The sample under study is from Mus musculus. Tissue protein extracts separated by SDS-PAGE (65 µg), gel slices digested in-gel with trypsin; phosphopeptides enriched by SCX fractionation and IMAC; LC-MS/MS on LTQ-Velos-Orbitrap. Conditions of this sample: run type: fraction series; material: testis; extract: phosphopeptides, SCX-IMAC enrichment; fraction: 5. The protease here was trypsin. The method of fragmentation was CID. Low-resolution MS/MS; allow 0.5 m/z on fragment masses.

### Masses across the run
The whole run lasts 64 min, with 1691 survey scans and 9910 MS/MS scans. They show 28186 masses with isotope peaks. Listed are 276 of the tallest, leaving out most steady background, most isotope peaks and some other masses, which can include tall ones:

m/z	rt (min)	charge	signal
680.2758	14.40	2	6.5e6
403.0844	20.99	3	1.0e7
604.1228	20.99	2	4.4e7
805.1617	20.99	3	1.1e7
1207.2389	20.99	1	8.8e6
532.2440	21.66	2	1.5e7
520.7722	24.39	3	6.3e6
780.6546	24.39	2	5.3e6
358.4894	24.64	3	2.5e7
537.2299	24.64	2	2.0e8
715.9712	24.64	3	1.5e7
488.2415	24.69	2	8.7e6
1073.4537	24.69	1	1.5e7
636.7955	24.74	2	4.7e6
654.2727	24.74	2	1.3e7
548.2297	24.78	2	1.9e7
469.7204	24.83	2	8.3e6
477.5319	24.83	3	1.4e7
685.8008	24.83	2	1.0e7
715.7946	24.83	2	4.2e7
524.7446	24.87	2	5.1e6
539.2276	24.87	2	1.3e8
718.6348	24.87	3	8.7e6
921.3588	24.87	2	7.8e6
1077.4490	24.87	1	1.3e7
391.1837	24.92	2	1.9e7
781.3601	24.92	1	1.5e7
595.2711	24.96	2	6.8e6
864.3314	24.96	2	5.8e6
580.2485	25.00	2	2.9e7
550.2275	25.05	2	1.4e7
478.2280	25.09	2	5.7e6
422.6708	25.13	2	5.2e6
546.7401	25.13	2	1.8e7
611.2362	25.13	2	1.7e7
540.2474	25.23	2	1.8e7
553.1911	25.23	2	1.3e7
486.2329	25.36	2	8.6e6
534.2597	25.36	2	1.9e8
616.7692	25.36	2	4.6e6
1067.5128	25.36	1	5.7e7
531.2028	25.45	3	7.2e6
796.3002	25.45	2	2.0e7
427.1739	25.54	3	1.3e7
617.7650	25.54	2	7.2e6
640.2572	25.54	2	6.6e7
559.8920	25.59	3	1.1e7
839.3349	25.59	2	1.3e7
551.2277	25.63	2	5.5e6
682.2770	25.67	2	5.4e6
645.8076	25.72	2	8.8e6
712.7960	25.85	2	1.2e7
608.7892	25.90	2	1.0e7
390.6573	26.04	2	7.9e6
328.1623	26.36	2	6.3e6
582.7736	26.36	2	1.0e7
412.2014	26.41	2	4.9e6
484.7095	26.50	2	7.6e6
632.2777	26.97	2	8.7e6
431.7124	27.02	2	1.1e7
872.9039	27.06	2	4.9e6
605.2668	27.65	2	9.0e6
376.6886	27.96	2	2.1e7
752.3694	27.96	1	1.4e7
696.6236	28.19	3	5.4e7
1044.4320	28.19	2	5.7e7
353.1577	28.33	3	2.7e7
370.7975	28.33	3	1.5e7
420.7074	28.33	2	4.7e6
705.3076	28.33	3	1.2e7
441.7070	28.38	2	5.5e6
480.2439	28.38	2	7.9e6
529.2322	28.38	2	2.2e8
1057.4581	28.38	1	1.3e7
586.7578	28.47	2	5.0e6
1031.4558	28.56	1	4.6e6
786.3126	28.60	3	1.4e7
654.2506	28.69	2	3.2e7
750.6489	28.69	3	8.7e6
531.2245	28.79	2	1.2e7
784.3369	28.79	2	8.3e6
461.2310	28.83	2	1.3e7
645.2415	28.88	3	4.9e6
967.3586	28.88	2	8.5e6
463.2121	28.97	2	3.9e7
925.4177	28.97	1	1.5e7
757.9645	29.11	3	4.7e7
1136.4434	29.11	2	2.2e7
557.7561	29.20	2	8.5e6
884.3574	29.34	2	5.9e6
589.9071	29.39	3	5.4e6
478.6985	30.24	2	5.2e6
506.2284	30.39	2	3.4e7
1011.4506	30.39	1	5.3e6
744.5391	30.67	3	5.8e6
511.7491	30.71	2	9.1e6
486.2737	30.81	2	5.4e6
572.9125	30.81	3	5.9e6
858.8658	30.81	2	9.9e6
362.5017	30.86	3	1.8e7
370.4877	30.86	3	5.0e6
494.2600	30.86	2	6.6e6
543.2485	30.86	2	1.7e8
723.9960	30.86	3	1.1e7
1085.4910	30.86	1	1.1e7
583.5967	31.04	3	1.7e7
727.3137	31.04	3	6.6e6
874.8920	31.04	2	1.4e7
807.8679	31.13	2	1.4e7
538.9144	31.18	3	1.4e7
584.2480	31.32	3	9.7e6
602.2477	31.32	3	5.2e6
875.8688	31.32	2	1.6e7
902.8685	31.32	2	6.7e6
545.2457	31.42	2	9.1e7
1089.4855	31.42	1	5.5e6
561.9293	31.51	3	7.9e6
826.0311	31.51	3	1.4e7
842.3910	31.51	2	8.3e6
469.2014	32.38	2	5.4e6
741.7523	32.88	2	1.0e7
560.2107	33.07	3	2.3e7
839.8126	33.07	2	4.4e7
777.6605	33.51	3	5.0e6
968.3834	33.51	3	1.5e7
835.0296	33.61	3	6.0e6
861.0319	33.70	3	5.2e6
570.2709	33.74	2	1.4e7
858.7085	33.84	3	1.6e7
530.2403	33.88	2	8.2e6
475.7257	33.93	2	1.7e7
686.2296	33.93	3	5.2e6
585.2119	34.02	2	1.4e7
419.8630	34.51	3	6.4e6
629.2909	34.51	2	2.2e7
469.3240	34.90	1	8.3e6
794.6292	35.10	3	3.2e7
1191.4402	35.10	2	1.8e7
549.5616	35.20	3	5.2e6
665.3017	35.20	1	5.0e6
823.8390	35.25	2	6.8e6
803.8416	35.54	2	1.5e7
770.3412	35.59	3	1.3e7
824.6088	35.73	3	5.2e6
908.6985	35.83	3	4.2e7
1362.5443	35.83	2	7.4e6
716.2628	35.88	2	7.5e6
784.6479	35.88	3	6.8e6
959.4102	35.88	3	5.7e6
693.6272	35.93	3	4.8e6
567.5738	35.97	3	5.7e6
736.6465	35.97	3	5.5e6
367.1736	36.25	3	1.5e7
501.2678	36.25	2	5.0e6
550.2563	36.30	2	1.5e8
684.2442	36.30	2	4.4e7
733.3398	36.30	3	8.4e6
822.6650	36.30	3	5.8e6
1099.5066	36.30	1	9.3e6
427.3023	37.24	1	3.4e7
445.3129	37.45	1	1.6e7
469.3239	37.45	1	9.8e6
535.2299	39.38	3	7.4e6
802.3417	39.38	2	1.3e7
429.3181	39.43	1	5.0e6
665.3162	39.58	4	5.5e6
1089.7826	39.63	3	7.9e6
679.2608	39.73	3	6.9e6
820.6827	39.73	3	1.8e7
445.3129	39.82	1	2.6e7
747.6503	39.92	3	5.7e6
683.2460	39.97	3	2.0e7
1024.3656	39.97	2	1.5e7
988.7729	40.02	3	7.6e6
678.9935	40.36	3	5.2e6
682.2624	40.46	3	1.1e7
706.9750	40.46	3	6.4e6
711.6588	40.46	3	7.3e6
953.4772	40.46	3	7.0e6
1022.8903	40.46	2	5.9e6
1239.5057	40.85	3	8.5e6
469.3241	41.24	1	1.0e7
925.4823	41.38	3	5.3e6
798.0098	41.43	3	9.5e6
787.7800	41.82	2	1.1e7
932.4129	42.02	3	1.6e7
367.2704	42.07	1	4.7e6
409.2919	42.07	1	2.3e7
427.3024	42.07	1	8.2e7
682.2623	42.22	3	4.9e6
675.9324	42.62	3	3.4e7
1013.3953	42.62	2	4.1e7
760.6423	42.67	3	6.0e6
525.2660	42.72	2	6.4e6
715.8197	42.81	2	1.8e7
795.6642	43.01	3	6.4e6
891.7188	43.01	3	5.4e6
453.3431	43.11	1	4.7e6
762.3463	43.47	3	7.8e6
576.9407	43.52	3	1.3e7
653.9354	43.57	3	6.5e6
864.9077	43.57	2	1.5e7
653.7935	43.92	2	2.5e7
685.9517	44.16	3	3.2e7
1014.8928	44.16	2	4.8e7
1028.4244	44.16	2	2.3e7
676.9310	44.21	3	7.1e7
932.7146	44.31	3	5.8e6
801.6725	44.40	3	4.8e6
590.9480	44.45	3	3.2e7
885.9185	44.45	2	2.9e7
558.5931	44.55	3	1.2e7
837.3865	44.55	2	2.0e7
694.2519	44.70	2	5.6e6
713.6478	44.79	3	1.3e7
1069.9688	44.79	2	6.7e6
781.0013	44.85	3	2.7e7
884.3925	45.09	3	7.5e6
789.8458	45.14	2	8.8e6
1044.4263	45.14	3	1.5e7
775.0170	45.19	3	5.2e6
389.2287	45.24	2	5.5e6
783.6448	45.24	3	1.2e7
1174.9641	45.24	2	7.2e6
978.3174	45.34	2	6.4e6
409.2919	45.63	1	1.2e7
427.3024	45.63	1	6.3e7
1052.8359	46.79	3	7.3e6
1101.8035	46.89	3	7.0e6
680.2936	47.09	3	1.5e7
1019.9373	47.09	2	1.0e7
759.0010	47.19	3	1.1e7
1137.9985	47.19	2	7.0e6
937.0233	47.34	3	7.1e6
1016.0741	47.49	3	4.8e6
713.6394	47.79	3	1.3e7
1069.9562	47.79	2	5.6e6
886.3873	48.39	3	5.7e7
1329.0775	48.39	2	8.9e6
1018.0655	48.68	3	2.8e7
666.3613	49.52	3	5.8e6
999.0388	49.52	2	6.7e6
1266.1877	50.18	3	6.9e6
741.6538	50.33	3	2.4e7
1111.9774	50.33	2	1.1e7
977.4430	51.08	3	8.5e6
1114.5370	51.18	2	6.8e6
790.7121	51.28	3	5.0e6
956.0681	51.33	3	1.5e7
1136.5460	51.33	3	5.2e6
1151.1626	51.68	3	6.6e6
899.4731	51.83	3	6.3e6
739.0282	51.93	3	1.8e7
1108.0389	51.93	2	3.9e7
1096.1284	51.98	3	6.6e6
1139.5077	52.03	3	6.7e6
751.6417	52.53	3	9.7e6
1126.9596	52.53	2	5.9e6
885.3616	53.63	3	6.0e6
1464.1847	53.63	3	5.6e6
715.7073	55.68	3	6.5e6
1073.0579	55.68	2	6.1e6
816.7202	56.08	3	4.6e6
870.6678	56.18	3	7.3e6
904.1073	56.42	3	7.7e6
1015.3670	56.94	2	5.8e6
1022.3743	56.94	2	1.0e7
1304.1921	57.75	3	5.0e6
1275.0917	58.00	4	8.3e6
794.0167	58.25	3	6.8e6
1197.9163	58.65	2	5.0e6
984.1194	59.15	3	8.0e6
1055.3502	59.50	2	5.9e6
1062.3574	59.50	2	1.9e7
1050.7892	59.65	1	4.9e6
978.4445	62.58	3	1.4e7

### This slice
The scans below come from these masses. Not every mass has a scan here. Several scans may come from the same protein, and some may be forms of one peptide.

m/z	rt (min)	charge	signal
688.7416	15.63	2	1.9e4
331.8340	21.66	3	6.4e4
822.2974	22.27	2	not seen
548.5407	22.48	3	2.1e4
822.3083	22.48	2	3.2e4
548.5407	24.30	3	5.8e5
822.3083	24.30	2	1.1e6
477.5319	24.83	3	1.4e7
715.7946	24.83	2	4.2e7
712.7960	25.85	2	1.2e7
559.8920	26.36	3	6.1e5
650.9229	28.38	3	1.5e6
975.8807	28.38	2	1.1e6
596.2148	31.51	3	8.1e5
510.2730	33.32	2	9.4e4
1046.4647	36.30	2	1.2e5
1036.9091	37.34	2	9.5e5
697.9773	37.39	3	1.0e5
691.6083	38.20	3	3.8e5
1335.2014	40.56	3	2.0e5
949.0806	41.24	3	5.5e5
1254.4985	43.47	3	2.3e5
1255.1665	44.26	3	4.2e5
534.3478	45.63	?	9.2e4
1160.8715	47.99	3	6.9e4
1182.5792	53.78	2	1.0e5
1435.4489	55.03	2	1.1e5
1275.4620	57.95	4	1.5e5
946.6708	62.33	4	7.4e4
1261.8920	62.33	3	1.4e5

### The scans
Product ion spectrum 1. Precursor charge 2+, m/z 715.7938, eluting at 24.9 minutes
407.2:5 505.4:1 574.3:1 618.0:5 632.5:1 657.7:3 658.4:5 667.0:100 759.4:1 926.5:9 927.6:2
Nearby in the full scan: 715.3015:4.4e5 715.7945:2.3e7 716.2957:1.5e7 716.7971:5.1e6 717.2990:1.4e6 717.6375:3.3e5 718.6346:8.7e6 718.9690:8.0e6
Explained peaks: 667.0 = precursor-H3PO4++, 926.5 = y9+, 407.2 = b3-H3PO4+, 927.6 = y9+ isotope, 759.4 = b7-H3PO4+
Possible peptides: {"S(+79.97)RT(+79.97)PPSAPSQSR": "fairly confident, 85%"}
From: Serine/arginine repetitive matrix protein 2 (Srrm2, Q8BTI8)

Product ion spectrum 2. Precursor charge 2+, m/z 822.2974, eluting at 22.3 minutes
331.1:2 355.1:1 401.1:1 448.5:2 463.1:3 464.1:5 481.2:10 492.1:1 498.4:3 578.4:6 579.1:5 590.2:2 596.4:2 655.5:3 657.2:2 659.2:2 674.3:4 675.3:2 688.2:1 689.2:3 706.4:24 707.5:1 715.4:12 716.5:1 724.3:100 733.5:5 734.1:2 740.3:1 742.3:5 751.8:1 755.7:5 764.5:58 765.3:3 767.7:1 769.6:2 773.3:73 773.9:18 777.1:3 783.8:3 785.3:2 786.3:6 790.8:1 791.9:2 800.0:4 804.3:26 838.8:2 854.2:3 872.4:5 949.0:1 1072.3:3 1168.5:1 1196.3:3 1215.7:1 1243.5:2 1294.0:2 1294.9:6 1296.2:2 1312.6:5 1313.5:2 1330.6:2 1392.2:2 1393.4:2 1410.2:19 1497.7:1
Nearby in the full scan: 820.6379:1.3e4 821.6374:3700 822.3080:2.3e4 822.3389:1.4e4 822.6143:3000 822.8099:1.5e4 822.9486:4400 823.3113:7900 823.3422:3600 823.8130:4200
Explained peaks: 773.3 = precursor-H3PO4++, 1410.2 = b12+, 786.3 = b7-NH3+, 464.1 = a4+, 872.4 = b8-H3PO4+, 1312.6 = b12-H3PO4+, 674.3 = y6+, 1196.3 = b10+, 596.4 = y11-H3PO4++, 785.3 = b7-H2O+, 331.1 = y3-H2O+, 1313.5 = b12-H3PO4+ isotope, 675.3 = y6+ isotope
Possible peptides: {"(-17.03)-QRSHS(+79.97)GSS(+79.97)PEVDSK": "tentative, 50%", "(-17.03)-QRSHSGS(+79.97)S(+79.97)PEVDSK": "doubtful, 15%", "(-17.03)-QRS(+79.97)HSGSS(+79.97)PEVDSK": "doubtful, 10%", "(-17.03)-QRSHS(+79.97)GS(+79.97)SPEVDSK": "doubtful, 10%"}
The peaks do not settle the modification site.
From: Serine/arginine repetitive matrix protein 2 (Srrm2, Q8BTI8)

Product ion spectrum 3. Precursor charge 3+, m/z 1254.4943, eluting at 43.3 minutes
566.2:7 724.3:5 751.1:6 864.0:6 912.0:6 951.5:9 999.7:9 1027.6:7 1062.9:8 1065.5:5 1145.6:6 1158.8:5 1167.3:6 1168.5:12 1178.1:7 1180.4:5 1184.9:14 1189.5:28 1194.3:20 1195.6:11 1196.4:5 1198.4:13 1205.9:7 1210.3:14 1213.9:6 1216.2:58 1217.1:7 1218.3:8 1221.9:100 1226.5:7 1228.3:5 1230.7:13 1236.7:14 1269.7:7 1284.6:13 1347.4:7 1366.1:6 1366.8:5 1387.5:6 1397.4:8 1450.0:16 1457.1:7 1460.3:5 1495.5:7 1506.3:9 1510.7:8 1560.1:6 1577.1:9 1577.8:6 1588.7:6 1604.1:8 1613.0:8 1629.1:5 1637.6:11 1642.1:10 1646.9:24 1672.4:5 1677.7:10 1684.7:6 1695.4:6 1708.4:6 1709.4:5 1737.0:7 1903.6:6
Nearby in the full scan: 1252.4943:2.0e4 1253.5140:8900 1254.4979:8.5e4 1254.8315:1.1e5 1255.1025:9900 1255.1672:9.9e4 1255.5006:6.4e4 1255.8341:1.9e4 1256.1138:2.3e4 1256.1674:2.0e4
Explained peaks: 1221.9 = precursor-H3PO4+++, 1189.5 = b21-H2O++, 1646.9 = y29-H3PO4++, 1194.3 = y10+, 1450.0 = y25++, 1184.9 = y20++, 1198.4 = b21++, 1284.6 = b23++, 1637.6 = b15+, 1577.1 = b28++, 1506.3 = y26++, 951.5 = b9+, 1062.9 = y18++, 1457.1 = y26-H3PO4++, 1495.5 = y13+, 912.0 = b17++, 1167.3 = y11-H3PO4+, 751.1 = b7+, 1065.5 = b10+, 724.3 = y6+
Possible peptides: {"TAAKS(+79.97)PDLSNQNSDQANEEWETAS(+79.97)ESSDFASER": "doubtful, 30%", "TAAKS(+79.97)PDLSNQNSDQANEEWETASES(+79.97)SDFASER": "doubtful, 25%", "TAAKS(+79.97)PDLSNQNSDQANEEWETASESS(+79.97)DFASER": "doubtful, 20%"}
The peaks do not settle the modification site.
From: Protein PRRC2A (Prrc2a, Q7TSC1), if the peptide is right

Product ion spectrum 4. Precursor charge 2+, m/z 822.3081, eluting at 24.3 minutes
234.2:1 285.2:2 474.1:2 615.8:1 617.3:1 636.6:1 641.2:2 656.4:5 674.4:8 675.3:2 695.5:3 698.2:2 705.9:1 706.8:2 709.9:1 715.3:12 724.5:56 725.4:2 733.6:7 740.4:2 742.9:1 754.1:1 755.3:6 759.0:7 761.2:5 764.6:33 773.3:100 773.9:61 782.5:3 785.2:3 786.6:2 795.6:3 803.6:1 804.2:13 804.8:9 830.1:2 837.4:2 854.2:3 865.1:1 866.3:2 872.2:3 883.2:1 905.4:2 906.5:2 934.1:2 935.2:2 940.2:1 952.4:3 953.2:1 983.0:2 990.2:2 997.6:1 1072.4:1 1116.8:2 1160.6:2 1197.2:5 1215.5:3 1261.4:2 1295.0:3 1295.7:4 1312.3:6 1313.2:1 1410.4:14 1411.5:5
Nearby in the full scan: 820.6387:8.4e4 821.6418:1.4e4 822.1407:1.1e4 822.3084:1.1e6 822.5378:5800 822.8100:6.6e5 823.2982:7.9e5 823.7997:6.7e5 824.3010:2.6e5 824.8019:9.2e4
Explained peaks: 773.3 = precursor-H3PO4++, 1410.4 = b12+, 674.4 = y6+, 1312.3 = b12-H3PO4+, 1411.5 = b12+ isotope, 761.2 = y7+, 1197.2 = b11-H3PO4+, 872.2 = b8-H3PO4+, 785.2 = b7-H3PO4+, 641.2 = b5-H3PO4+, 675.3 = y6+ isotope, 698.2 = b6-H3PO4+, 474.1 = b4-H3PO4+, 1313.2 = b12-H3PO4+ isotope
Possible peptides: {"(-17.03)-QRS(+79.97)HS(+79.97)GSSPEVDSK": "confident, 98%"}
From: Serine/arginine repetitive matrix protein 2 (Srrm2, Q8BTI8)

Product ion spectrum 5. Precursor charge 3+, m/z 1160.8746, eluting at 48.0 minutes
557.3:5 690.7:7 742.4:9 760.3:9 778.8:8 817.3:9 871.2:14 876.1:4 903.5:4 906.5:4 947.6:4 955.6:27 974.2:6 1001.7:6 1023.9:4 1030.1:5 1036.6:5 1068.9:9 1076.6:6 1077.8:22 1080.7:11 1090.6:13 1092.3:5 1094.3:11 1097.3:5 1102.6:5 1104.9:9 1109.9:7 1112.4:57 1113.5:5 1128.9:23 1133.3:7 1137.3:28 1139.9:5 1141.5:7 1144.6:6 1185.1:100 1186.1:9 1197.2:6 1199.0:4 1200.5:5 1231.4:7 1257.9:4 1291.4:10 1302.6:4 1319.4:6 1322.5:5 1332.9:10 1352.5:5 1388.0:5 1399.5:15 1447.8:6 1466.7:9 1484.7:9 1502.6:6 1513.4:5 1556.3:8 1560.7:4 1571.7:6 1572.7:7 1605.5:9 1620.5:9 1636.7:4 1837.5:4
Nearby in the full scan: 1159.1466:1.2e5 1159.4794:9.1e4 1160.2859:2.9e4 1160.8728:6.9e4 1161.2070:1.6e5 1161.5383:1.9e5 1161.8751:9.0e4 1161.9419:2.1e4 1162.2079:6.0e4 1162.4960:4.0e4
Explained peaks: 1185.1 = y22++, 1112.4 = b12+, 955.6 = y18++, 871.2 = y16++, 1332.9 = y25++, 760.3 = y7+, 742.4 = y7-H2O+, 1466.7 = y28++, 817.3 = b9+, 1556.3 = y14+, 778.8 = y14++, 1572.7 = b16+ isotope, 1141.5 = y21++, 1571.7 = b16+, 1113.5 = b12+ isotope
Possible peptides: {"MASTSAGPNPVVSPFQPAQGPSGYC(+57.02)MTATPTQSR": "fairly confident, 90%"}
From: Polyadenylate-binding protein (Pabpc6, Q9D4E6)

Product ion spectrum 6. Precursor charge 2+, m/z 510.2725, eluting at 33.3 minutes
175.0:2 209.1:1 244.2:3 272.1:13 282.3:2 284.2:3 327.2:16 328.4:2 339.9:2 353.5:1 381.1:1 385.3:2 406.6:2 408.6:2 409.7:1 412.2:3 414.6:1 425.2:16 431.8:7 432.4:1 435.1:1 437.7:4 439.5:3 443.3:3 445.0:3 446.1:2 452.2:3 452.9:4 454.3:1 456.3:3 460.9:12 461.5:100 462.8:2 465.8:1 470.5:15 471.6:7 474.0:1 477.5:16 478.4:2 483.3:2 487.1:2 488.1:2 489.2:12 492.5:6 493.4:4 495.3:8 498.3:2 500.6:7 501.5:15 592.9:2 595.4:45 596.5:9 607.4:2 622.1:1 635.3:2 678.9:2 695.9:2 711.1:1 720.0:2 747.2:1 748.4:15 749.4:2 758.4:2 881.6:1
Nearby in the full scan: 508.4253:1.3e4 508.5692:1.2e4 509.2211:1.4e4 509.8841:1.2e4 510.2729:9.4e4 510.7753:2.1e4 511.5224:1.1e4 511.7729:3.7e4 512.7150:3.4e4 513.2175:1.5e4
Explained peaks: 461.5 = precursor-H3PO4++, 595.4 = y5+, 327.2 = b3-H3PO4+, 425.2 = b3+, 748.4 = b6+, 501.5 = precursor-H2O++, 272.1 = y2+, 596.5 = y5+ isotope, 244.2 = b2+, 758.4 = y6-H2O+, 385.3 = y3+, 749.4 = b6+ isotope, 339.9 = y6-H3PO4++
Possible peptides: {"SRT(+79.97)PLLPR": "confident, 98%"}
From: Serine/arginine repetitive matrix protein 2 (Srrm2, Q8BTI8)

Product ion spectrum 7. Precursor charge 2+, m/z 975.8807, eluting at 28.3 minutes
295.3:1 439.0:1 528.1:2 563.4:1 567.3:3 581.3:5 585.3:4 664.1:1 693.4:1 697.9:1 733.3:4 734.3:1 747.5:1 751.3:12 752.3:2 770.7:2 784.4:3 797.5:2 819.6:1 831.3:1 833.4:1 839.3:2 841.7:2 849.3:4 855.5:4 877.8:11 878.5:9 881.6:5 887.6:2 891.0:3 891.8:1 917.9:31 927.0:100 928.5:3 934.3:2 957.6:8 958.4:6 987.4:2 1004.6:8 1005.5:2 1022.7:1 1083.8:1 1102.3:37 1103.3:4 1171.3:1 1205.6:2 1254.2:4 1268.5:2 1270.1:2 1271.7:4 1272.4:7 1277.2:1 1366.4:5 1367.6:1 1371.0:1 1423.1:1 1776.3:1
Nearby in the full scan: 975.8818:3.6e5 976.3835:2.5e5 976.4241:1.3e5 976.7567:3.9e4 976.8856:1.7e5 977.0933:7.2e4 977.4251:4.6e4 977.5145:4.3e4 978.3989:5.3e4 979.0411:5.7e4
Explained peaks: 927.0 = precursor-H3PO4++, 1102.3 = y9+, 751.3 = b10-H3PO4+, 877.8 = y18-H3PO4++, 1004.6 = y9-H3PO4+, 1272.4 = b14-H3PO4+, 581.3 = y5+, 1366.4 = y11+, 855.5 = y16++, 849.3 = b10+, 585.3 = b8+, 1103.3 = y9+ isotope, 784.4 = y14++, 567.3 = b8-H2O+, 770.7 = y15-H3PO4++, 1268.5 = y11-H3PO4+, 1005.5 = y9-H3PO4+ isotope, 752.3 = b10-H3PO4+ isotope, 1171.3 = y10-H3PO4+, 831.3 = b10-H2O+
Possible peptides: {"VAAAAGSGPS(+79.97)PPC(+57.02)S(+79.97)PGHDR": "confident, 99%"}
From: Phosphatidylinositol 4-kinase type 2-alpha (Pi4k2a, Q2TBE6)

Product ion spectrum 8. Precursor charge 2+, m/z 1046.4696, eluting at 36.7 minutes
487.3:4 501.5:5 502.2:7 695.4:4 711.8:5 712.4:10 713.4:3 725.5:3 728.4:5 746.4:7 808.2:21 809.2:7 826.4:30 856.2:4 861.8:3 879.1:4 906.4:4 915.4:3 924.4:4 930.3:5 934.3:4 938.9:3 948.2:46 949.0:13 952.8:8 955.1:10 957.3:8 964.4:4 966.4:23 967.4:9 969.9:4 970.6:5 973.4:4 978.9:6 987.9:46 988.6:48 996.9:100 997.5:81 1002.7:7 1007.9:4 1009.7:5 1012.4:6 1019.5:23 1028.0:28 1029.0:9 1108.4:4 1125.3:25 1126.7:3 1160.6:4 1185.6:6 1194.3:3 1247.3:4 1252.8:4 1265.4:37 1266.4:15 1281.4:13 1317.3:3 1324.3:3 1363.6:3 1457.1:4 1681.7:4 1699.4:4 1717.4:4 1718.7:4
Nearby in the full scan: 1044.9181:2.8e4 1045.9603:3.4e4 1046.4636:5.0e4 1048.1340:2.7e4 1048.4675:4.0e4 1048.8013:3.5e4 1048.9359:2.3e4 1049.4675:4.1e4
Explained peaks: 996.9 = precursor-H3PO4++, 1265.4 = y11+, 826.4 = b7+, 1125.3 = b10+, 966.4 = y8+, 808.2 = b7-H2O+, 1266.4 = y11+ isotope, 1281.4 = b12-H3PO4+, 712.4 = y6+, 967.4 = y8+ isotope, 728.4 = b7-H3PO4+, 1247.3 = y11-H2O+, 487.3 = y4+, 1108.4 = b10-NH3+, 906.4 = b8-NH3+, 713.4 = y6+ isotope, 1194.3 = b11-H2O+
Possible peptides: {"SRSS(+79.97)QSLPSDSS(+79.97)PQLQVK with an M+1 precursor": "doubtful, 35%", "SRS(+79.97)SQSLPSDSS(+79.97)PQLQVK with an M+1 precursor": "doubtful, 30%", "S(+79.97)RSSQSLPSDSS(+79.97)PQLQVK with an M+1 precursor": "doubtful, 10%", "SRSSQS(+79.97)LPSDSS(+79.97)PQLQVK with an M+1 precursor": "doubtful, 5%"}
The peaks do not settle the modification site.
From: Synaptojanin-1 (Synj1, D3Z656)

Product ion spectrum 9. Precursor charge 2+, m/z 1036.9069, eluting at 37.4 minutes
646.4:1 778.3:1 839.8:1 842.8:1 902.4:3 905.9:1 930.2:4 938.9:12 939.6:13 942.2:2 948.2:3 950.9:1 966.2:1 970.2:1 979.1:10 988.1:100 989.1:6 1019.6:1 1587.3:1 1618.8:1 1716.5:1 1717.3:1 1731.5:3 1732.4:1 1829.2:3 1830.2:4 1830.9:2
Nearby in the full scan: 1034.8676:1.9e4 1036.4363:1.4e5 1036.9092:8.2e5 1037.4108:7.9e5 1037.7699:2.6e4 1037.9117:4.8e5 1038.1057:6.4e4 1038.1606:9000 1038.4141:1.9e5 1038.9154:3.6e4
Explained peaks: 988.1 = precursor-H3PO4++, 902.4 = y15-H3PO4++, 1731.5 = b15-H3PO4+, 942.2 = b8+, 1732.4 = b15-H3PO4+ isotope, 1717.3 = b14+ isotope, 778.3 = y6+, 1716.5 = b14+
Possible peptides: {"TASETRS(+79.97)EGS(+79.97)EYEEIPK": "leaning, 70%", "TASET(+79.97)RSEGS(+79.97)EYEEIPK": "doubtful, 10%", "TAS(+79.97)ETRSEGS(+79.97)EYEEIPK": "doubtful, 10%"}
The peaks do not settle the modification site.
From: Protein PRRC2A (Prrc2a, Q7TSC1)

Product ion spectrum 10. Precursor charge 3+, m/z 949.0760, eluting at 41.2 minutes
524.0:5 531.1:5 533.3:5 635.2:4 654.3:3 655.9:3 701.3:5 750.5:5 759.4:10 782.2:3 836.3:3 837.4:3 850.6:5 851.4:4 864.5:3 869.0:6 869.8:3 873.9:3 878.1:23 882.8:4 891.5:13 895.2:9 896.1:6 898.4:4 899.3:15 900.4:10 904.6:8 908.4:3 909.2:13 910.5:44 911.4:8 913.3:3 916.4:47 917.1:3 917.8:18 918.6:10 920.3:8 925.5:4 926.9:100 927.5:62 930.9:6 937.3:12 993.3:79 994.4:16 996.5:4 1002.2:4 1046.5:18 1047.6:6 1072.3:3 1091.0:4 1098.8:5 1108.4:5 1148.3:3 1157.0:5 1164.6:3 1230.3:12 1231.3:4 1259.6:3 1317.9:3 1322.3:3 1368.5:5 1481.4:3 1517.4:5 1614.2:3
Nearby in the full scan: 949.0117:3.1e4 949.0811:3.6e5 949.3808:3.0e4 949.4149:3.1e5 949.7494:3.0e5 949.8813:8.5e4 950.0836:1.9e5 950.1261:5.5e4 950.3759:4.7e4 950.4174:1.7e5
Explained peaks: 926.9 = y19++, 993.3 = b10+, 916.4 = precursor-H3PO4+++, 878.1 = y19-H3PO4++ or y18++, 1046.5 = y11+, 917.8 = y19-H2O++, 994.4 = b10+ isotope, 891.5 = b18-H2O++, 1230.3 = y13+, 759.4 = b16-H3PO4++, 895.2 = b10-H3PO4+, 896.1 = b10-H3PO4+ isotope, 1047.6 = y11+ isotope, 1517.4 = b16-H3PO4+, 635.2 = y6+, 1231.3 = y13+ isotope, 1072.3 = b11-H2O+, 836.3 = y9+
Possible peptides: {"GGPPSHPS(+79.97)PVPPSSSS(+79.97)PSPLGGSTLC(+57.02)GGK": "tentative, 45%", "GGPPSHPS(+79.97)PVPPSS(+79.97)SSPSPLGGSTLC(+57.02)GGK": "doubtful, 10%", "GGPPSHPS(+79.97)PVPPSSS(+79.97)SPSPLGGSTLC(+57.02)GGK": "doubtful, 10%", "GGPPSHPS(+79.97)PVPPS(+79.97)SSSPSPLGGSTLC(+57.02)GGK": "doubtful, 10%"}
The peaks do not settle the modification site.
From: Transcription initiation factor TFIID subunit 6 (Taf6, Q62311), if the peptide is right

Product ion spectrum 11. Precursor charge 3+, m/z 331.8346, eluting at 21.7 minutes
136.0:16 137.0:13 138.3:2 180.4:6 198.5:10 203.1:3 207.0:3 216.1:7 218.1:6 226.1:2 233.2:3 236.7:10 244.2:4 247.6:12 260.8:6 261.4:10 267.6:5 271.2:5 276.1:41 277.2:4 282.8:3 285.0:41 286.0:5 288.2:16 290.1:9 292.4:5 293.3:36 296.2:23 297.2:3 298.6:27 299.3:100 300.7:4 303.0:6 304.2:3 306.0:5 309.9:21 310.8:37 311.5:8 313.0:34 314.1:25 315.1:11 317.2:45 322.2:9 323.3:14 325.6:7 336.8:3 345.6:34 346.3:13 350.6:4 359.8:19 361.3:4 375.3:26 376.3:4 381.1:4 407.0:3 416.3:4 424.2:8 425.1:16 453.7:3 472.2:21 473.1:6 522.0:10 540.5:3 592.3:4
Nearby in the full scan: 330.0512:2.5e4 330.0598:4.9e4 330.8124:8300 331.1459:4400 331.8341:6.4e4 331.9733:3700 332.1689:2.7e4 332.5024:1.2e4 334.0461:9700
Explained peaks: 299.3 = precursor-H3PO4+++, 285.0 = y5++, 276.1 = y2+, 375.3 = y3+, 472.2 = y4+, 359.8 = b6++, 425.1 = b3+, 522.0 = b4+, 261.4 = b4++ or b5-H3PO4++, 236.7 = y4++, 424.2 = b4-H3PO4+, 216.1 = a2+, 473.1 = y4+ isotope, 376.3 = y3+ isotope, 361.3 = b7-H3PO4++, 407.0 = b3-H2O+, 453.7 = y7++, 226.1 = b2-H2O+
Possible peptides: {"SRT(+79.97)PPVTR": "tentative, 60%", "S(+79.97)RTPPVTR": "doubtful, 35%"}
The peaks do not settle the modification site.
From: Serine/arginine repetitive matrix protein 2 (Srrm2, Q8BTI8)

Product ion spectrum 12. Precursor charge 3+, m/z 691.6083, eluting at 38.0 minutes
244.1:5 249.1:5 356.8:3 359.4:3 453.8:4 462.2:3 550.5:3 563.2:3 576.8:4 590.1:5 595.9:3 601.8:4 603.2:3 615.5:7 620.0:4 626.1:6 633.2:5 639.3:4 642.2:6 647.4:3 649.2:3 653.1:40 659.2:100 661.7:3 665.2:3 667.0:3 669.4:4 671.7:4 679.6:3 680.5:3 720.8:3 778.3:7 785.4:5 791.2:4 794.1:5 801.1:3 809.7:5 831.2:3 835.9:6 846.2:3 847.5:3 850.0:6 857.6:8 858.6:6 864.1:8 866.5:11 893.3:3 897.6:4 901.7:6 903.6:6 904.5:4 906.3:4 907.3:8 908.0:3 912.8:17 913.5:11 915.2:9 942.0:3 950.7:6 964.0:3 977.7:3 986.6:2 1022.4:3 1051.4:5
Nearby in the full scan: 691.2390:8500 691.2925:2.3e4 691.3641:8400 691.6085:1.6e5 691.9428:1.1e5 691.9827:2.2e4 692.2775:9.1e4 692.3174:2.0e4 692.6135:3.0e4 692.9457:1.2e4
Explained peaks: 659.2 = precursor-H3PO4+++, 866.5 = b15-H3PO4++, 915.2 = b15++ or b16-H3PO4++, 907.3 = y7+, 778.3 = y6+, 244.1 = y2+, 809.7 = b14-H3PO4++, 1051.4 = y9+, 893.3 = b7+, 1022.4 = b8+
Possible peptides: {"TAS(+79.97)ETRS(+79.97)EGSEYEEIPK": "doubtful, 35%", "TAS(+79.97)ET(+79.97)RSEGSEYEEIPK": "doubtful, 35%", "TASET(+79.97)RS(+79.97)EGSEYEEIPK": "doubtful, 10%"}
The peaks do not settle the modification site.
From: Protein PRRC2A (Prrc2a, Q7TSC1)

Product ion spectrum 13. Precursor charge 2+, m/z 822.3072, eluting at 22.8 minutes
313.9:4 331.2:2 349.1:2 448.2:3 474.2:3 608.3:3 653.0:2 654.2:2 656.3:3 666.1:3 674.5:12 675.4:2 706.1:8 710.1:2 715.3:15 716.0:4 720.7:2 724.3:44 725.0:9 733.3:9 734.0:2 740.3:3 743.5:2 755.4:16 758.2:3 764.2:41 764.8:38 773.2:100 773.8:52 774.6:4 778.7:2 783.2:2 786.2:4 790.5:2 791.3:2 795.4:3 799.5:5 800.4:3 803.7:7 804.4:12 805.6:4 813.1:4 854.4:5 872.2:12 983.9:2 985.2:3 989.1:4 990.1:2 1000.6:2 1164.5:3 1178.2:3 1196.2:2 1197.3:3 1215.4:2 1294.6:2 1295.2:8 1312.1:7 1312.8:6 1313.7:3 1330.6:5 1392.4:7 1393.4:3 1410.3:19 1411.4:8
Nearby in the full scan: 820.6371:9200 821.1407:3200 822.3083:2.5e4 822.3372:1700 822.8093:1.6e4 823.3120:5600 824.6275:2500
Explained peaks: 773.2 = precursor-H3PO4++, 1410.3 = b12+, 872.2 = b8-H3PO4+, 674.5 = y6+, 1411.4 = b12+ isotope, 1295.2 = b11+, 1392.4 = b12-H2O+, 786.2 = b7-NH3+, 716.0 = b6+, 985.2 = y9+, 448.2 = y4+, 656.3 = y6-H2O+, 474.2 = b4-H3PO4+, 1178.2 = b10-H2O+, 1197.3 = b11-H3PO4+, 1196.2 = b10+, 675.4 = y6+ isotope, 349.1 = y3+, 331.2 = y3-H2O+, 743.5 = y7-H3PO4+
Possible peptides: {"(-17.03)-QRS(+79.97)HSGSS(+79.97)PEVDSK": "tentative, 60%", "(-17.03)-QRSHS(+79.97)GSS(+79.97)PEVDSK": "doubtful, 35%"}
The peaks do not settle the modification site.
From: Serine/arginine repetitive matrix protein 2 (Srrm2, Q8BTI8)

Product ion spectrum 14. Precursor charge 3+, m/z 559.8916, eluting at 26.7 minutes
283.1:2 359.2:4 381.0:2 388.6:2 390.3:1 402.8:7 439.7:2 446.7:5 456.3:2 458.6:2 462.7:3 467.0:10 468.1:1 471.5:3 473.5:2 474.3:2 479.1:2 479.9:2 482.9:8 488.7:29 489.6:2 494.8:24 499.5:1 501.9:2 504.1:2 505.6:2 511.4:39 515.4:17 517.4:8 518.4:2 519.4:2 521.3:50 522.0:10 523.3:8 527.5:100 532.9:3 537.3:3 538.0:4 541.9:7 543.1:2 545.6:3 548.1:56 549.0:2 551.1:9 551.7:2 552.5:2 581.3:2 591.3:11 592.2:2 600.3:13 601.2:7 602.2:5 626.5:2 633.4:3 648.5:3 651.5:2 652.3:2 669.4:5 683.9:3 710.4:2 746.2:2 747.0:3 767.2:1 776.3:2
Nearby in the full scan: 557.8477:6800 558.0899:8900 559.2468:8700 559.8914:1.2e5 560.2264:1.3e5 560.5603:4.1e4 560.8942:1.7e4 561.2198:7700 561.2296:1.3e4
Explained peaks: 527.5 = precursor-H3PO4+++, 488.7 = b10-H3PO4++, 600.3 = y12++, 591.3 = y12-H2O++, 467.0 = y9++, 523.3 = y10++, 517.4 = y5+, 402.8 = b8-H3PO4++, 359.2 = y3+, 538.0 = b10++, 633.4 = b6+, 683.9 = y13++, 747.0 = y15-H3PO4++, 776.3 = y8+, 518.4 = y5+ isotope
Possible peptides: {"SGS(+79.97)S(+79.97)PGLRDGSGTPSR": "leaning, 70%", "S(+79.97)GSS(+79.97)PGLRDGSGTPSR": "doubtful, 25%"}
The peaks do not settle the modification site.
From: Serine/arginine repetitive matrix protein 2 (Srrm2, Q8BTI8)

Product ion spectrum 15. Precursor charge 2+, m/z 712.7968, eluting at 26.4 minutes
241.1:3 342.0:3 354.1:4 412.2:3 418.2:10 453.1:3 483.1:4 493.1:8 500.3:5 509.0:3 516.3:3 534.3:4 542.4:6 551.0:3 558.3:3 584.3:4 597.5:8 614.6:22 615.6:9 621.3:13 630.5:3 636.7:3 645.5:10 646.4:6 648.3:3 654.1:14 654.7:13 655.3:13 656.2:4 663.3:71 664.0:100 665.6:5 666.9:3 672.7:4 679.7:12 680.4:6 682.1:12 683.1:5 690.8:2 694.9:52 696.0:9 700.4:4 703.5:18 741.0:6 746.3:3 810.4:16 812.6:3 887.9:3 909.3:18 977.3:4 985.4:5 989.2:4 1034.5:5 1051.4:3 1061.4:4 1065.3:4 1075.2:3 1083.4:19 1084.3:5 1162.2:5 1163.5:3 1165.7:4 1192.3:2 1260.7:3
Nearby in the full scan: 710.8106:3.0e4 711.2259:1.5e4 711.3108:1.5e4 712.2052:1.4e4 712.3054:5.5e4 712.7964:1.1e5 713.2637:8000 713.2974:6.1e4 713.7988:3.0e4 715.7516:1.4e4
Explained peaks: nothing assigned
Possible peptides: unknown

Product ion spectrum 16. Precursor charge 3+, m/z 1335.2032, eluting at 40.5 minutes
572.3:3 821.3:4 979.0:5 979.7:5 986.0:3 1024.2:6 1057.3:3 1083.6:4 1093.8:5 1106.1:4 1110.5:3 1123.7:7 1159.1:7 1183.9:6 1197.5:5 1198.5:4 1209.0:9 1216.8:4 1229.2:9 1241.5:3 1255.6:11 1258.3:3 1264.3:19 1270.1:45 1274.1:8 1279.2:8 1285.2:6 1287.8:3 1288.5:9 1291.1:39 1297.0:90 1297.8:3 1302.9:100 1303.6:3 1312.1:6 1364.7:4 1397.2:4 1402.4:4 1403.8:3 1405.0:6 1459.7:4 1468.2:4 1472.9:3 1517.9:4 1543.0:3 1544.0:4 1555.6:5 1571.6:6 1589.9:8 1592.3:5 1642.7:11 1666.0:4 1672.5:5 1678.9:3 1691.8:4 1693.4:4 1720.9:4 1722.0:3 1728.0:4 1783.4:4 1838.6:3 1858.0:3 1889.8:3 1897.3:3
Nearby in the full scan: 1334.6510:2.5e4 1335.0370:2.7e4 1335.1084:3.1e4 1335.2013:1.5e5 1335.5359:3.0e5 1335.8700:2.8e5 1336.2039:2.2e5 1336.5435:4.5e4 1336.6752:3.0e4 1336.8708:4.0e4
Explained peaks: 1302.9 = precursor-H3PO4+++, 1297.0 = b24++, 1642.7 = b16+, 1288.5 = b24-H2O++ or b24-NH3++, 1274.1 = y35+++, 1571.6 = b15+, 979.0 = b19++, 1592.3 = b30++, 1197.5 = y11+, 1198.5 = y11+ isotope, 1106.1 = b21++, 821.3 = y7+, 1858.0 = b18+, 1110.5 = y10+, 1543.0 = b30-H3PO4++
Possible peptides: {"ALGPASEQSENEKDDASQVS(+79.97)STS(+79.97)NDVSSSDFEEGPSR": "doubtful, 15%", "ALGPASEQSENEKDDASQVSS(+79.97)TS(+79.97)NDVSSSDFEEGPSR": "doubtful, 15%", "ALGPASEQSENEKDDASQVS(+79.97)S(+79.97)TSNDVSSSDFEEGPSR": "doubtful, 10%", "ALGPASEQSENEKDDASQVS(+79.97)ST(+79.97)SNDVSSSDFEEGPSR": "doubtful, 10%"}
The peaks do not settle the modification site.
From: Protein Jumonji (Jarid2, Q62315), if the peptide is right

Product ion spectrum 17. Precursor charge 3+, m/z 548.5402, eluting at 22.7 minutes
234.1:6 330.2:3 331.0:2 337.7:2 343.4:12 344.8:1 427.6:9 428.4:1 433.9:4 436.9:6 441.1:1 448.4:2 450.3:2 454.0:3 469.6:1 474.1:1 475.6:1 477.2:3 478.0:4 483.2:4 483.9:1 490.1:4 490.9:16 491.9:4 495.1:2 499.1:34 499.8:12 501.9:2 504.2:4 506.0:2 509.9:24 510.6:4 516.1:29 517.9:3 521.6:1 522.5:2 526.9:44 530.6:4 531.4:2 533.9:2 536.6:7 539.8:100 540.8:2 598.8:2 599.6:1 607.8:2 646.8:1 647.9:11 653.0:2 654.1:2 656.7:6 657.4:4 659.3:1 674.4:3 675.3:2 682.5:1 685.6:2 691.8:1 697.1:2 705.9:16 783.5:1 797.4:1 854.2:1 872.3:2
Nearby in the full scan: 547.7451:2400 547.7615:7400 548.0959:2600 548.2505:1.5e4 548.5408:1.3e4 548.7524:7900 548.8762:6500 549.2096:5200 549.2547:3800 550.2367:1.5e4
Explained peaks: 516.1 = precursor-H3PO4+++, 705.9 = b12++, 499.8 = b13+++, 536.6 = y10++, 436.9 = b8-H3PO4++, 656.7 = b12-H3PO4++, 234.1 = y2+, 674.4 = y6+, 330.2 = b5++, 598.8 = b10++, 872.3 = b8-H3PO4+
Possible peptides: {"(-17.03)-QRS(+79.97)HSGSS(+79.97)PEVDSK": "tentative, 40%", "(-17.03)-QRSHS(+79.97)GSS(+79.97)PEVDSK": "doubtful, 30%", "(-17.03)-QRS(+79.97)HSGS(+79.97)SPEVDSK": "doubtful, 15%", "(-17.03)-QRSHS(+79.97)GS(+79.97)SPEVDSK": "doubtful, 10%"}
The peaks do not settle the modification site.
From: Serine/arginine repetitive matrix protein 2 (Srrm2, Q8BTI8)

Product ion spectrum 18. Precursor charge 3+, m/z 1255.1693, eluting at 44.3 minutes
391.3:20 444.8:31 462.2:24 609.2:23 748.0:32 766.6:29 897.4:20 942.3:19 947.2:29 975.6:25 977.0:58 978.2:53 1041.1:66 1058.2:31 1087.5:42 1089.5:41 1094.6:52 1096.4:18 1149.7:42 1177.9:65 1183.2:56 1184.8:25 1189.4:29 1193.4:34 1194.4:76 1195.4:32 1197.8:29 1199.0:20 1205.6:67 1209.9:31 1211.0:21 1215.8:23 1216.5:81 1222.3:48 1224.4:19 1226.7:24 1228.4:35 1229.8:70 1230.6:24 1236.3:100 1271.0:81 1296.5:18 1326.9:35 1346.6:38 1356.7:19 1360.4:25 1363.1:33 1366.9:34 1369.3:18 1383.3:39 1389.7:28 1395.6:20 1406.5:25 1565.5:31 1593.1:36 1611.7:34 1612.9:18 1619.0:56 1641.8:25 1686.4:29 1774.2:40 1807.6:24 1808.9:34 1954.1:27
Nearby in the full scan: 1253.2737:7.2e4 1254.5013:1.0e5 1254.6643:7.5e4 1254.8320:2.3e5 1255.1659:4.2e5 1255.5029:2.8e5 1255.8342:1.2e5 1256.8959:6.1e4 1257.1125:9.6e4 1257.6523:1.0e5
Explained peaks: 1194.4 = y10+, 1041.1 = b19++, 1222.3 = precursor-H3PO4+++, 1149.7 = b21-H3PO4++, 1228.4 = y21++, 1193.4 = b11+, 1195.4 = y10+ isotope, 1189.4 = b21-H2O++, 1686.4 = b30++, 1641.8 = b29-H2O++, 1184.8 = y20++, 1406.5 = y24++, 462.2 = y4+, 609.2 = y5+, 391.3 = y3+, 1296.5 = b13-H3PO4+, 1096.4 = y10-H3PO4+
Possible peptides: {"TAAKS(+79.97)PDLSNQNSDQANEEWETASESS(+79.97)DFASER with an M+2 precursor": "doubtful, 30%", "TAAKS(+79.97)PDLSNQNSDQANEEWETASES(+79.97)SDFASER with an M+2 precursor": "doubtful, 25%", "TAAKSPDLS(+79.97)NQNSDQANEEWETASESS(+79.97)DFASER with an M+2 precursor": "doubtful, 5%"}
The peaks do not settle the modification site.
From: Protein PRRC2A (Prrc2a, Q7TSC1), if the peptide is right

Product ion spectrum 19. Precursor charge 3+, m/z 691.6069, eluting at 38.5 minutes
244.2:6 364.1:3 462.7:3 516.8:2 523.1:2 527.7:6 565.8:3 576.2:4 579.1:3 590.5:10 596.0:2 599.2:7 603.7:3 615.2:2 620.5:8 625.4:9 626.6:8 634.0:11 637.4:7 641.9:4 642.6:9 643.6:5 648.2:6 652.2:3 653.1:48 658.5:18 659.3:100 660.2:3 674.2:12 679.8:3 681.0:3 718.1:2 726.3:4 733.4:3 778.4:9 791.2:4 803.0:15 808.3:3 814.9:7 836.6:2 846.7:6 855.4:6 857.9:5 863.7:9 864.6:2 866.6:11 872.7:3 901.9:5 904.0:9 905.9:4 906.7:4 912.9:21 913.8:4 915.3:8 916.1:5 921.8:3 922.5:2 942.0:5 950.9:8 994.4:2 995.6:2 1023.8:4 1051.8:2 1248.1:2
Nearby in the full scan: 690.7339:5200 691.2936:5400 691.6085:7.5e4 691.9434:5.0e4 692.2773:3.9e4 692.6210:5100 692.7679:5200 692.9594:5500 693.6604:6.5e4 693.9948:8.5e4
Explained peaks: 659.3 = precursor-H3PO4+++, 803.0 = y13++, 674.2 = y11++, 866.6 = b15-H3PO4++, 625.4 = y11-H3PO4++ or y16-H3PO4+++, 778.4 = y6+, 950.9 = y15++, 915.3 = b15++ or b16-H3PO4++, 599.2 = b11-H3PO4++, 648.2 = b11++, 244.2 = y2+, 901.9 = y15-H3PO4++, 726.3 = b6+, 462.7 = b8-H3PO4++, 615.2 = y5+, 994.4 = y8+
Possible peptides: {"TAS(+79.97)ETRS(+79.97)EGSEYEEIPK": "leaning, 80%", "TASET(+79.97)RS(+79.97)EGSEYEEIPK": "doubtful, 5%", "TAS(+79.97)ET(+79.97)RSEGSEYEEIPK": "doubtful, 5%"}
The peaks do not settle the modification site.
From: Protein PRRC2A (Prrc2a, Q7TSC1)

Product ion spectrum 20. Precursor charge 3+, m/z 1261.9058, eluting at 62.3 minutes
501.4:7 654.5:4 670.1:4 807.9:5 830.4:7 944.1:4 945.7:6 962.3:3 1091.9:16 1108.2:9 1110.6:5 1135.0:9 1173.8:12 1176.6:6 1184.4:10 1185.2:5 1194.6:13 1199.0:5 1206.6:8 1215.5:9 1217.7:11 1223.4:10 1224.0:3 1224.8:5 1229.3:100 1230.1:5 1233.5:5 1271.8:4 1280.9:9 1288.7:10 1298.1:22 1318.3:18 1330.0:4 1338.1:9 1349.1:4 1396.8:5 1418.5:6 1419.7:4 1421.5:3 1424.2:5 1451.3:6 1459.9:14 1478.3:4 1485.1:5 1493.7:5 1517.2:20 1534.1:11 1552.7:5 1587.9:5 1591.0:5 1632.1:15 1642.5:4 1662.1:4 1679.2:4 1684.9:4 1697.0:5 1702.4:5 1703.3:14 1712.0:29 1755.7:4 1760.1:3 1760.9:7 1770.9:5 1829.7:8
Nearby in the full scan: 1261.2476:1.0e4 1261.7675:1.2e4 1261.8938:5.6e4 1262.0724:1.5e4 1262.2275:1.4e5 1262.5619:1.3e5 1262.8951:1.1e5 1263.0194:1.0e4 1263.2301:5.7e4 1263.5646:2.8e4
Explained peaks: 1229.3 = precursor-H3PO4+++, 1712.0 = y30++, 1298.1 = b24-H3PO4++, 1517.2 = y26++, 1632.1 = y29++, 1459.9 = y25++, 1173.8 = y31+++, 1534.1 = b27++, 1338.1 = y23++ or b24-H2O++, 1108.2 = y19++, 1135.0 = b21-H3PO4++, 1280.9 = y22++, 830.4 = y7+, 501.4 = y4+, 1233.5 = b22++, 1552.7 = y27++, 1485.1 = b27-H3PO4++, 962.3 = b17++
Possible peptides: {"S(+79.97)PPC(+57.02)SAADENDTEDKPEAQEDVNIFNLSELLQK": "fairly confident, 85%"}
From: 5'-3' DNA helicase ZGRF1 (Zgrf1, Q0VGT4)

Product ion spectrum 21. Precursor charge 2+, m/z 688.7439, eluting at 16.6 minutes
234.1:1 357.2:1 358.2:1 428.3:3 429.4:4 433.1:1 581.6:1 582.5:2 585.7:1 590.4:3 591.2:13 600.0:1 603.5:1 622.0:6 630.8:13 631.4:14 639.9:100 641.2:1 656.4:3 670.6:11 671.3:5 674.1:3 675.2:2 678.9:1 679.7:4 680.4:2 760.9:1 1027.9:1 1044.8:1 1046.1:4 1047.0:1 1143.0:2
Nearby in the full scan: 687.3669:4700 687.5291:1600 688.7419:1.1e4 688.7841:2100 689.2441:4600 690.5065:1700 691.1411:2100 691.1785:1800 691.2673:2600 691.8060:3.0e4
Explained peaks: 639.9 = precursor-H3PO4++, 679.7 = precursor-H2O++, 674.1 = y6+, 656.4 = y6-H2O+, 675.2 = y6+ isotope
Possible peptides: {"S(+79.97)HSGSS(+79.97)PEVDSK": "tentative, 40%", "S(+79.97)HSGS(+79.97)SPEVDSK": "doubtful, 15%", "S(+79.97)HS(+79.97)GSSPEVDSK": "doubtful, 15%", "SHS(+79.97)GSS(+79.97)PEVDSK": "doubtful, 10%"}
The peaks do not settle the modification site.
From: Serine/arginine repetitive matrix protein 2 (Srrm2, Q8BTI8), if the peptide is right

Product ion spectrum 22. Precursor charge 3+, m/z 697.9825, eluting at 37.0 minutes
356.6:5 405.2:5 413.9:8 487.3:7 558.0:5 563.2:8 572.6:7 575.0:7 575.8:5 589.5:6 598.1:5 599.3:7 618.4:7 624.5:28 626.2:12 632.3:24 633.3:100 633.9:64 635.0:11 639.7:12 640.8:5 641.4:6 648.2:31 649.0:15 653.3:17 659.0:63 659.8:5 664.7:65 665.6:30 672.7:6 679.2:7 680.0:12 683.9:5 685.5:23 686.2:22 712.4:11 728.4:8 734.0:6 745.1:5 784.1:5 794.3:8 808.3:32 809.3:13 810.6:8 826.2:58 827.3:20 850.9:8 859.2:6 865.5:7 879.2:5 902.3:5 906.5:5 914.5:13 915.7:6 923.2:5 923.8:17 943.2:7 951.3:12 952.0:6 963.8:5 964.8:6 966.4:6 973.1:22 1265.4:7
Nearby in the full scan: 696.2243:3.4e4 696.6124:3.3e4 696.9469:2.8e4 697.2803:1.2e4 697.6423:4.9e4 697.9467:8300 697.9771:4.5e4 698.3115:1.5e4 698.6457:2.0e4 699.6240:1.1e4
Explained peaks: 633.3 = y11++, 664.7 = precursor-H3PO4+++, 826.2 = b7+, 808.3 = b7-H2O+, 624.5 = y11-H2O++, 973.1 = b17++, 827.3 = b7+ isotope, 923.8 = b17-H3PO4++ or b16++, 809.3 = b7-H2O+ isotope, 914.5 = b16-H2O++, 626.2 = b5+, 712.4 = y6+, 563.2 = b10++, 810.6 = b15-H3PO4++, 728.4 = b7-H3PO4+, 487.3 = y4+, 1265.4 = y11+, 966.4 = y8+, 558.0 = b11-H3PO4++
Possible peptides: {"S(+79.97)RSSQSLPSDSS(+79.97)PQLQVK with an M+1 precursor": "doubtful, 30%", "SRS(+79.97)SQSLPSDSS(+79.97)PQLQVK with an M+1 precursor": "doubtful, 25%", "SRSS(+79.97)QSLPSDSS(+79.97)PQLQVK with an M+1 precursor": "doubtful, 20%"}
The peaks do not settle the modification site.
From: Synaptojanin-1 (Synj1, D3Z656), if the peptide is right

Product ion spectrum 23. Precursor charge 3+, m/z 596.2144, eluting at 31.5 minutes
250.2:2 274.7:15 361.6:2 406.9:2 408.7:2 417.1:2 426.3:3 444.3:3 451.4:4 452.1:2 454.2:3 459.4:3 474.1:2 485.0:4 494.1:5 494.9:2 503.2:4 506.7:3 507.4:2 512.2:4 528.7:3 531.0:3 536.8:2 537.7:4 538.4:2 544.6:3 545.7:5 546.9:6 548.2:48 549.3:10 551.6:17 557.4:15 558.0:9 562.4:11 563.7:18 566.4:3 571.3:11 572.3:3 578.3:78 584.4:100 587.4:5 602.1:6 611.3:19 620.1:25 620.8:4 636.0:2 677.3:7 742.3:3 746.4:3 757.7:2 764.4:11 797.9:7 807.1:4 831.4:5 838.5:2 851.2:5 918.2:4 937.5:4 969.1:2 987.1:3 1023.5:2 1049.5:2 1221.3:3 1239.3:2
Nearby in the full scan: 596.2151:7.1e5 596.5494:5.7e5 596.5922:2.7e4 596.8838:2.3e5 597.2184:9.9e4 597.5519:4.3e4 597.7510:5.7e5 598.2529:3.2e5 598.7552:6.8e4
Explained peaks: 548.2 = y4+, 620.1 = b11++ or b12-H3PO4++, 611.3 = b11-H2O++, 563.7 = precursor-H3PO4+++, 274.7 = y4++, 557.4 = b5-H3PO4+, 571.3 = b11-H3PO4++, 764.4 = y6+, 549.3 = y4+ isotope, 558.0 = y10-H2O++ or y10-NH3++, 677.3 = y5+, 851.2 = y7+, 451.4 = y3+, 918.2 = b8-H2O+, 512.2 = b9++, 746.4 = y6-H2O+, 506.7 = b10-H3PO4++, 426.3 = y7++, 1239.3 = b11+
Possible peptides: {"ERS(+79.97)DSGGS(+79.97)SSEPFER": "doubtful, 35%", "ERS(+79.97)DS(+79.97)GGSSSEPFER": "doubtful, 25%", "ERSDS(+79.97)GGS(+79.97)SSEPFER": "doubtful, 25%", "ERS(+79.97)DSGGSS(+79.97)SEPFER": "doubtful, 5%"}
The peaks do not settle the modification site.
From: Protein PRRC2A (Prrc2a, Q7TSC1)

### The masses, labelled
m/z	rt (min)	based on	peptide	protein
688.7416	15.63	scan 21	S(+79.97)HSGSS(+79.97)PEVDSK (only a guess)	Srrm2, if the peptide is right
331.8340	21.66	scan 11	SRT(+79.97)PPVTR (site uncertain)	Srrm2
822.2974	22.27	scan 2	(-17.03)-QRSHS(+79.97)GSS(+79.97)PEVDSK (site uncertain)	Srrm2
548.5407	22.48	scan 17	(-17.03)-QRS(+79.97)HSGSS(+79.97)PEVDSK (site uncertain)	Srrm2
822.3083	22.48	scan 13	(-17.03)-QRS(+79.97)HSGSS(+79.97)PEVDSK (site uncertain)	Srrm2
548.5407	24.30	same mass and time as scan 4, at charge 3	(-17.03)-QRS(+79.97)HS(+79.97)GSSPEVDSK	Srrm2
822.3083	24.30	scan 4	(-17.03)-QRS(+79.97)HS(+79.97)GSSPEVDSK	Srrm2
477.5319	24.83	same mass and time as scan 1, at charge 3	S(+79.97)RT(+79.97)PPSAPSQSR	Srrm2
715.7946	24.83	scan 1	S(+79.97)RT(+79.97)PPSAPSQSR	Srrm2
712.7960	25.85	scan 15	not assigned	-
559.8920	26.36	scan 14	SGS(+79.97)S(+79.97)PGLRDGSGTPSR (site uncertain)	Srrm2
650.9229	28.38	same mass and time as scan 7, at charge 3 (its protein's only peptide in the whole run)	VAAAAGSGPS(+79.97)PPC(+57.02)S(+79.97)PGHDR	Pi4k2a (rests on one peptide)
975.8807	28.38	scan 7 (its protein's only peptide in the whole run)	VAAAAGSGPS(+79.97)PPC(+57.02)S(+79.97)PGHDR	Pi4k2a (rests on one peptide)
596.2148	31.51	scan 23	ERS(+79.97)DSGGS(+79.97)SSEPFER (site uncertain)	Prrc2a
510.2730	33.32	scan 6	SRT(+79.97)PLLPR	Srrm2
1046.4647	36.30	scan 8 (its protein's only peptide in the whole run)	SRSS(+79.97)QSLPSDSS(+79.97)PQLQVK with an M+1 precursor (site uncertain)	Synj1 (rests on one peptide)
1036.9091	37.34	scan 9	TASETRS(+79.97)EGS(+79.97)EYEEIPK (site uncertain)	Prrc2a
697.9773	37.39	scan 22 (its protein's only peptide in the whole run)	S(+79.97)RSSQSLPSDSS(+79.97)PQLQVK with an M+1 precursor (only a guess)	Synj1, if the peptide is right (rests on one peptide)
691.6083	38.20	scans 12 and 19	TAS(+79.97)ETRS(+79.97)EGSEYEEIPK (site uncertain)	Prrc2a
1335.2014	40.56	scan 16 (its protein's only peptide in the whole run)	ALGPASEQSENEKDDASQVS(+79.97)STS(+79.97)NDVSSSDFEEGPSR (only a guess)	Jarid2, if the peptide is right (rests on one peptide)
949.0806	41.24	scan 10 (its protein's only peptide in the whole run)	GGPPSHPS(+79.97)PVPPSSSS(+79.97)PSPLGGSTLC(+57.02)GGK (only a guess)	Taf6, if the peptide is right (rests on one peptide)
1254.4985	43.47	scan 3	TAAKS(+79.97)PDLSNQNSDQANEEWETAS(+79.97)ESSDFASER (only a guess)	Prrc2a, if the peptide is right
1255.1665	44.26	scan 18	TAAKS(+79.97)PDLSNQNSDQANEEWETASESS(+79.97)DFASER with an M+2 precursor (only a guess)	Prrc2a, if the peptide is right
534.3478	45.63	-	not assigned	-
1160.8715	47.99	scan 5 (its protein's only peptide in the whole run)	MASTSAGPNPVVSPFQPAQGPSGYC(+57.02)MTATPTQSR	Pabpc6 (rests on one peptide)
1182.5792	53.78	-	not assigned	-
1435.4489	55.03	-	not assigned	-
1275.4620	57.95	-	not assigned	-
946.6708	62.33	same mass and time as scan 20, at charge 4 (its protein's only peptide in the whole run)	S(+79.97)PPC(+57.02)SAADENDTEDKPEAQEDVNIFNLSELLQK	Zgrf1 (rests on one peptide)
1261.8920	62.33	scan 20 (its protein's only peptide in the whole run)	S(+79.97)PPC(+57.02)SAADENDTEDKPEAQEDVNIFNLSELLQK	Zgrf1 (rests on one peptide)

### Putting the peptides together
- Scans 1, 2, 4, 6, 11, 13, 14 and 17: 5 peptides of Serine/arginine repetitive matrix protein 2 (Srrm2, Q8BTI8). These scans cover residues 1397-1412, 1531-1544, 1878-1885, 1984-1991 and 2360-2371 of its 2703 residues. Scan 21 may belong here too.
- Scans 9, 12, 19 and 23: 2 peptides of Protein PRRC2A (Prrc2a, Q7TSC1). These scans cover residues 757-771 and 1081-1097 of its 2158 residues. Scans 3 and 18 may belong here too.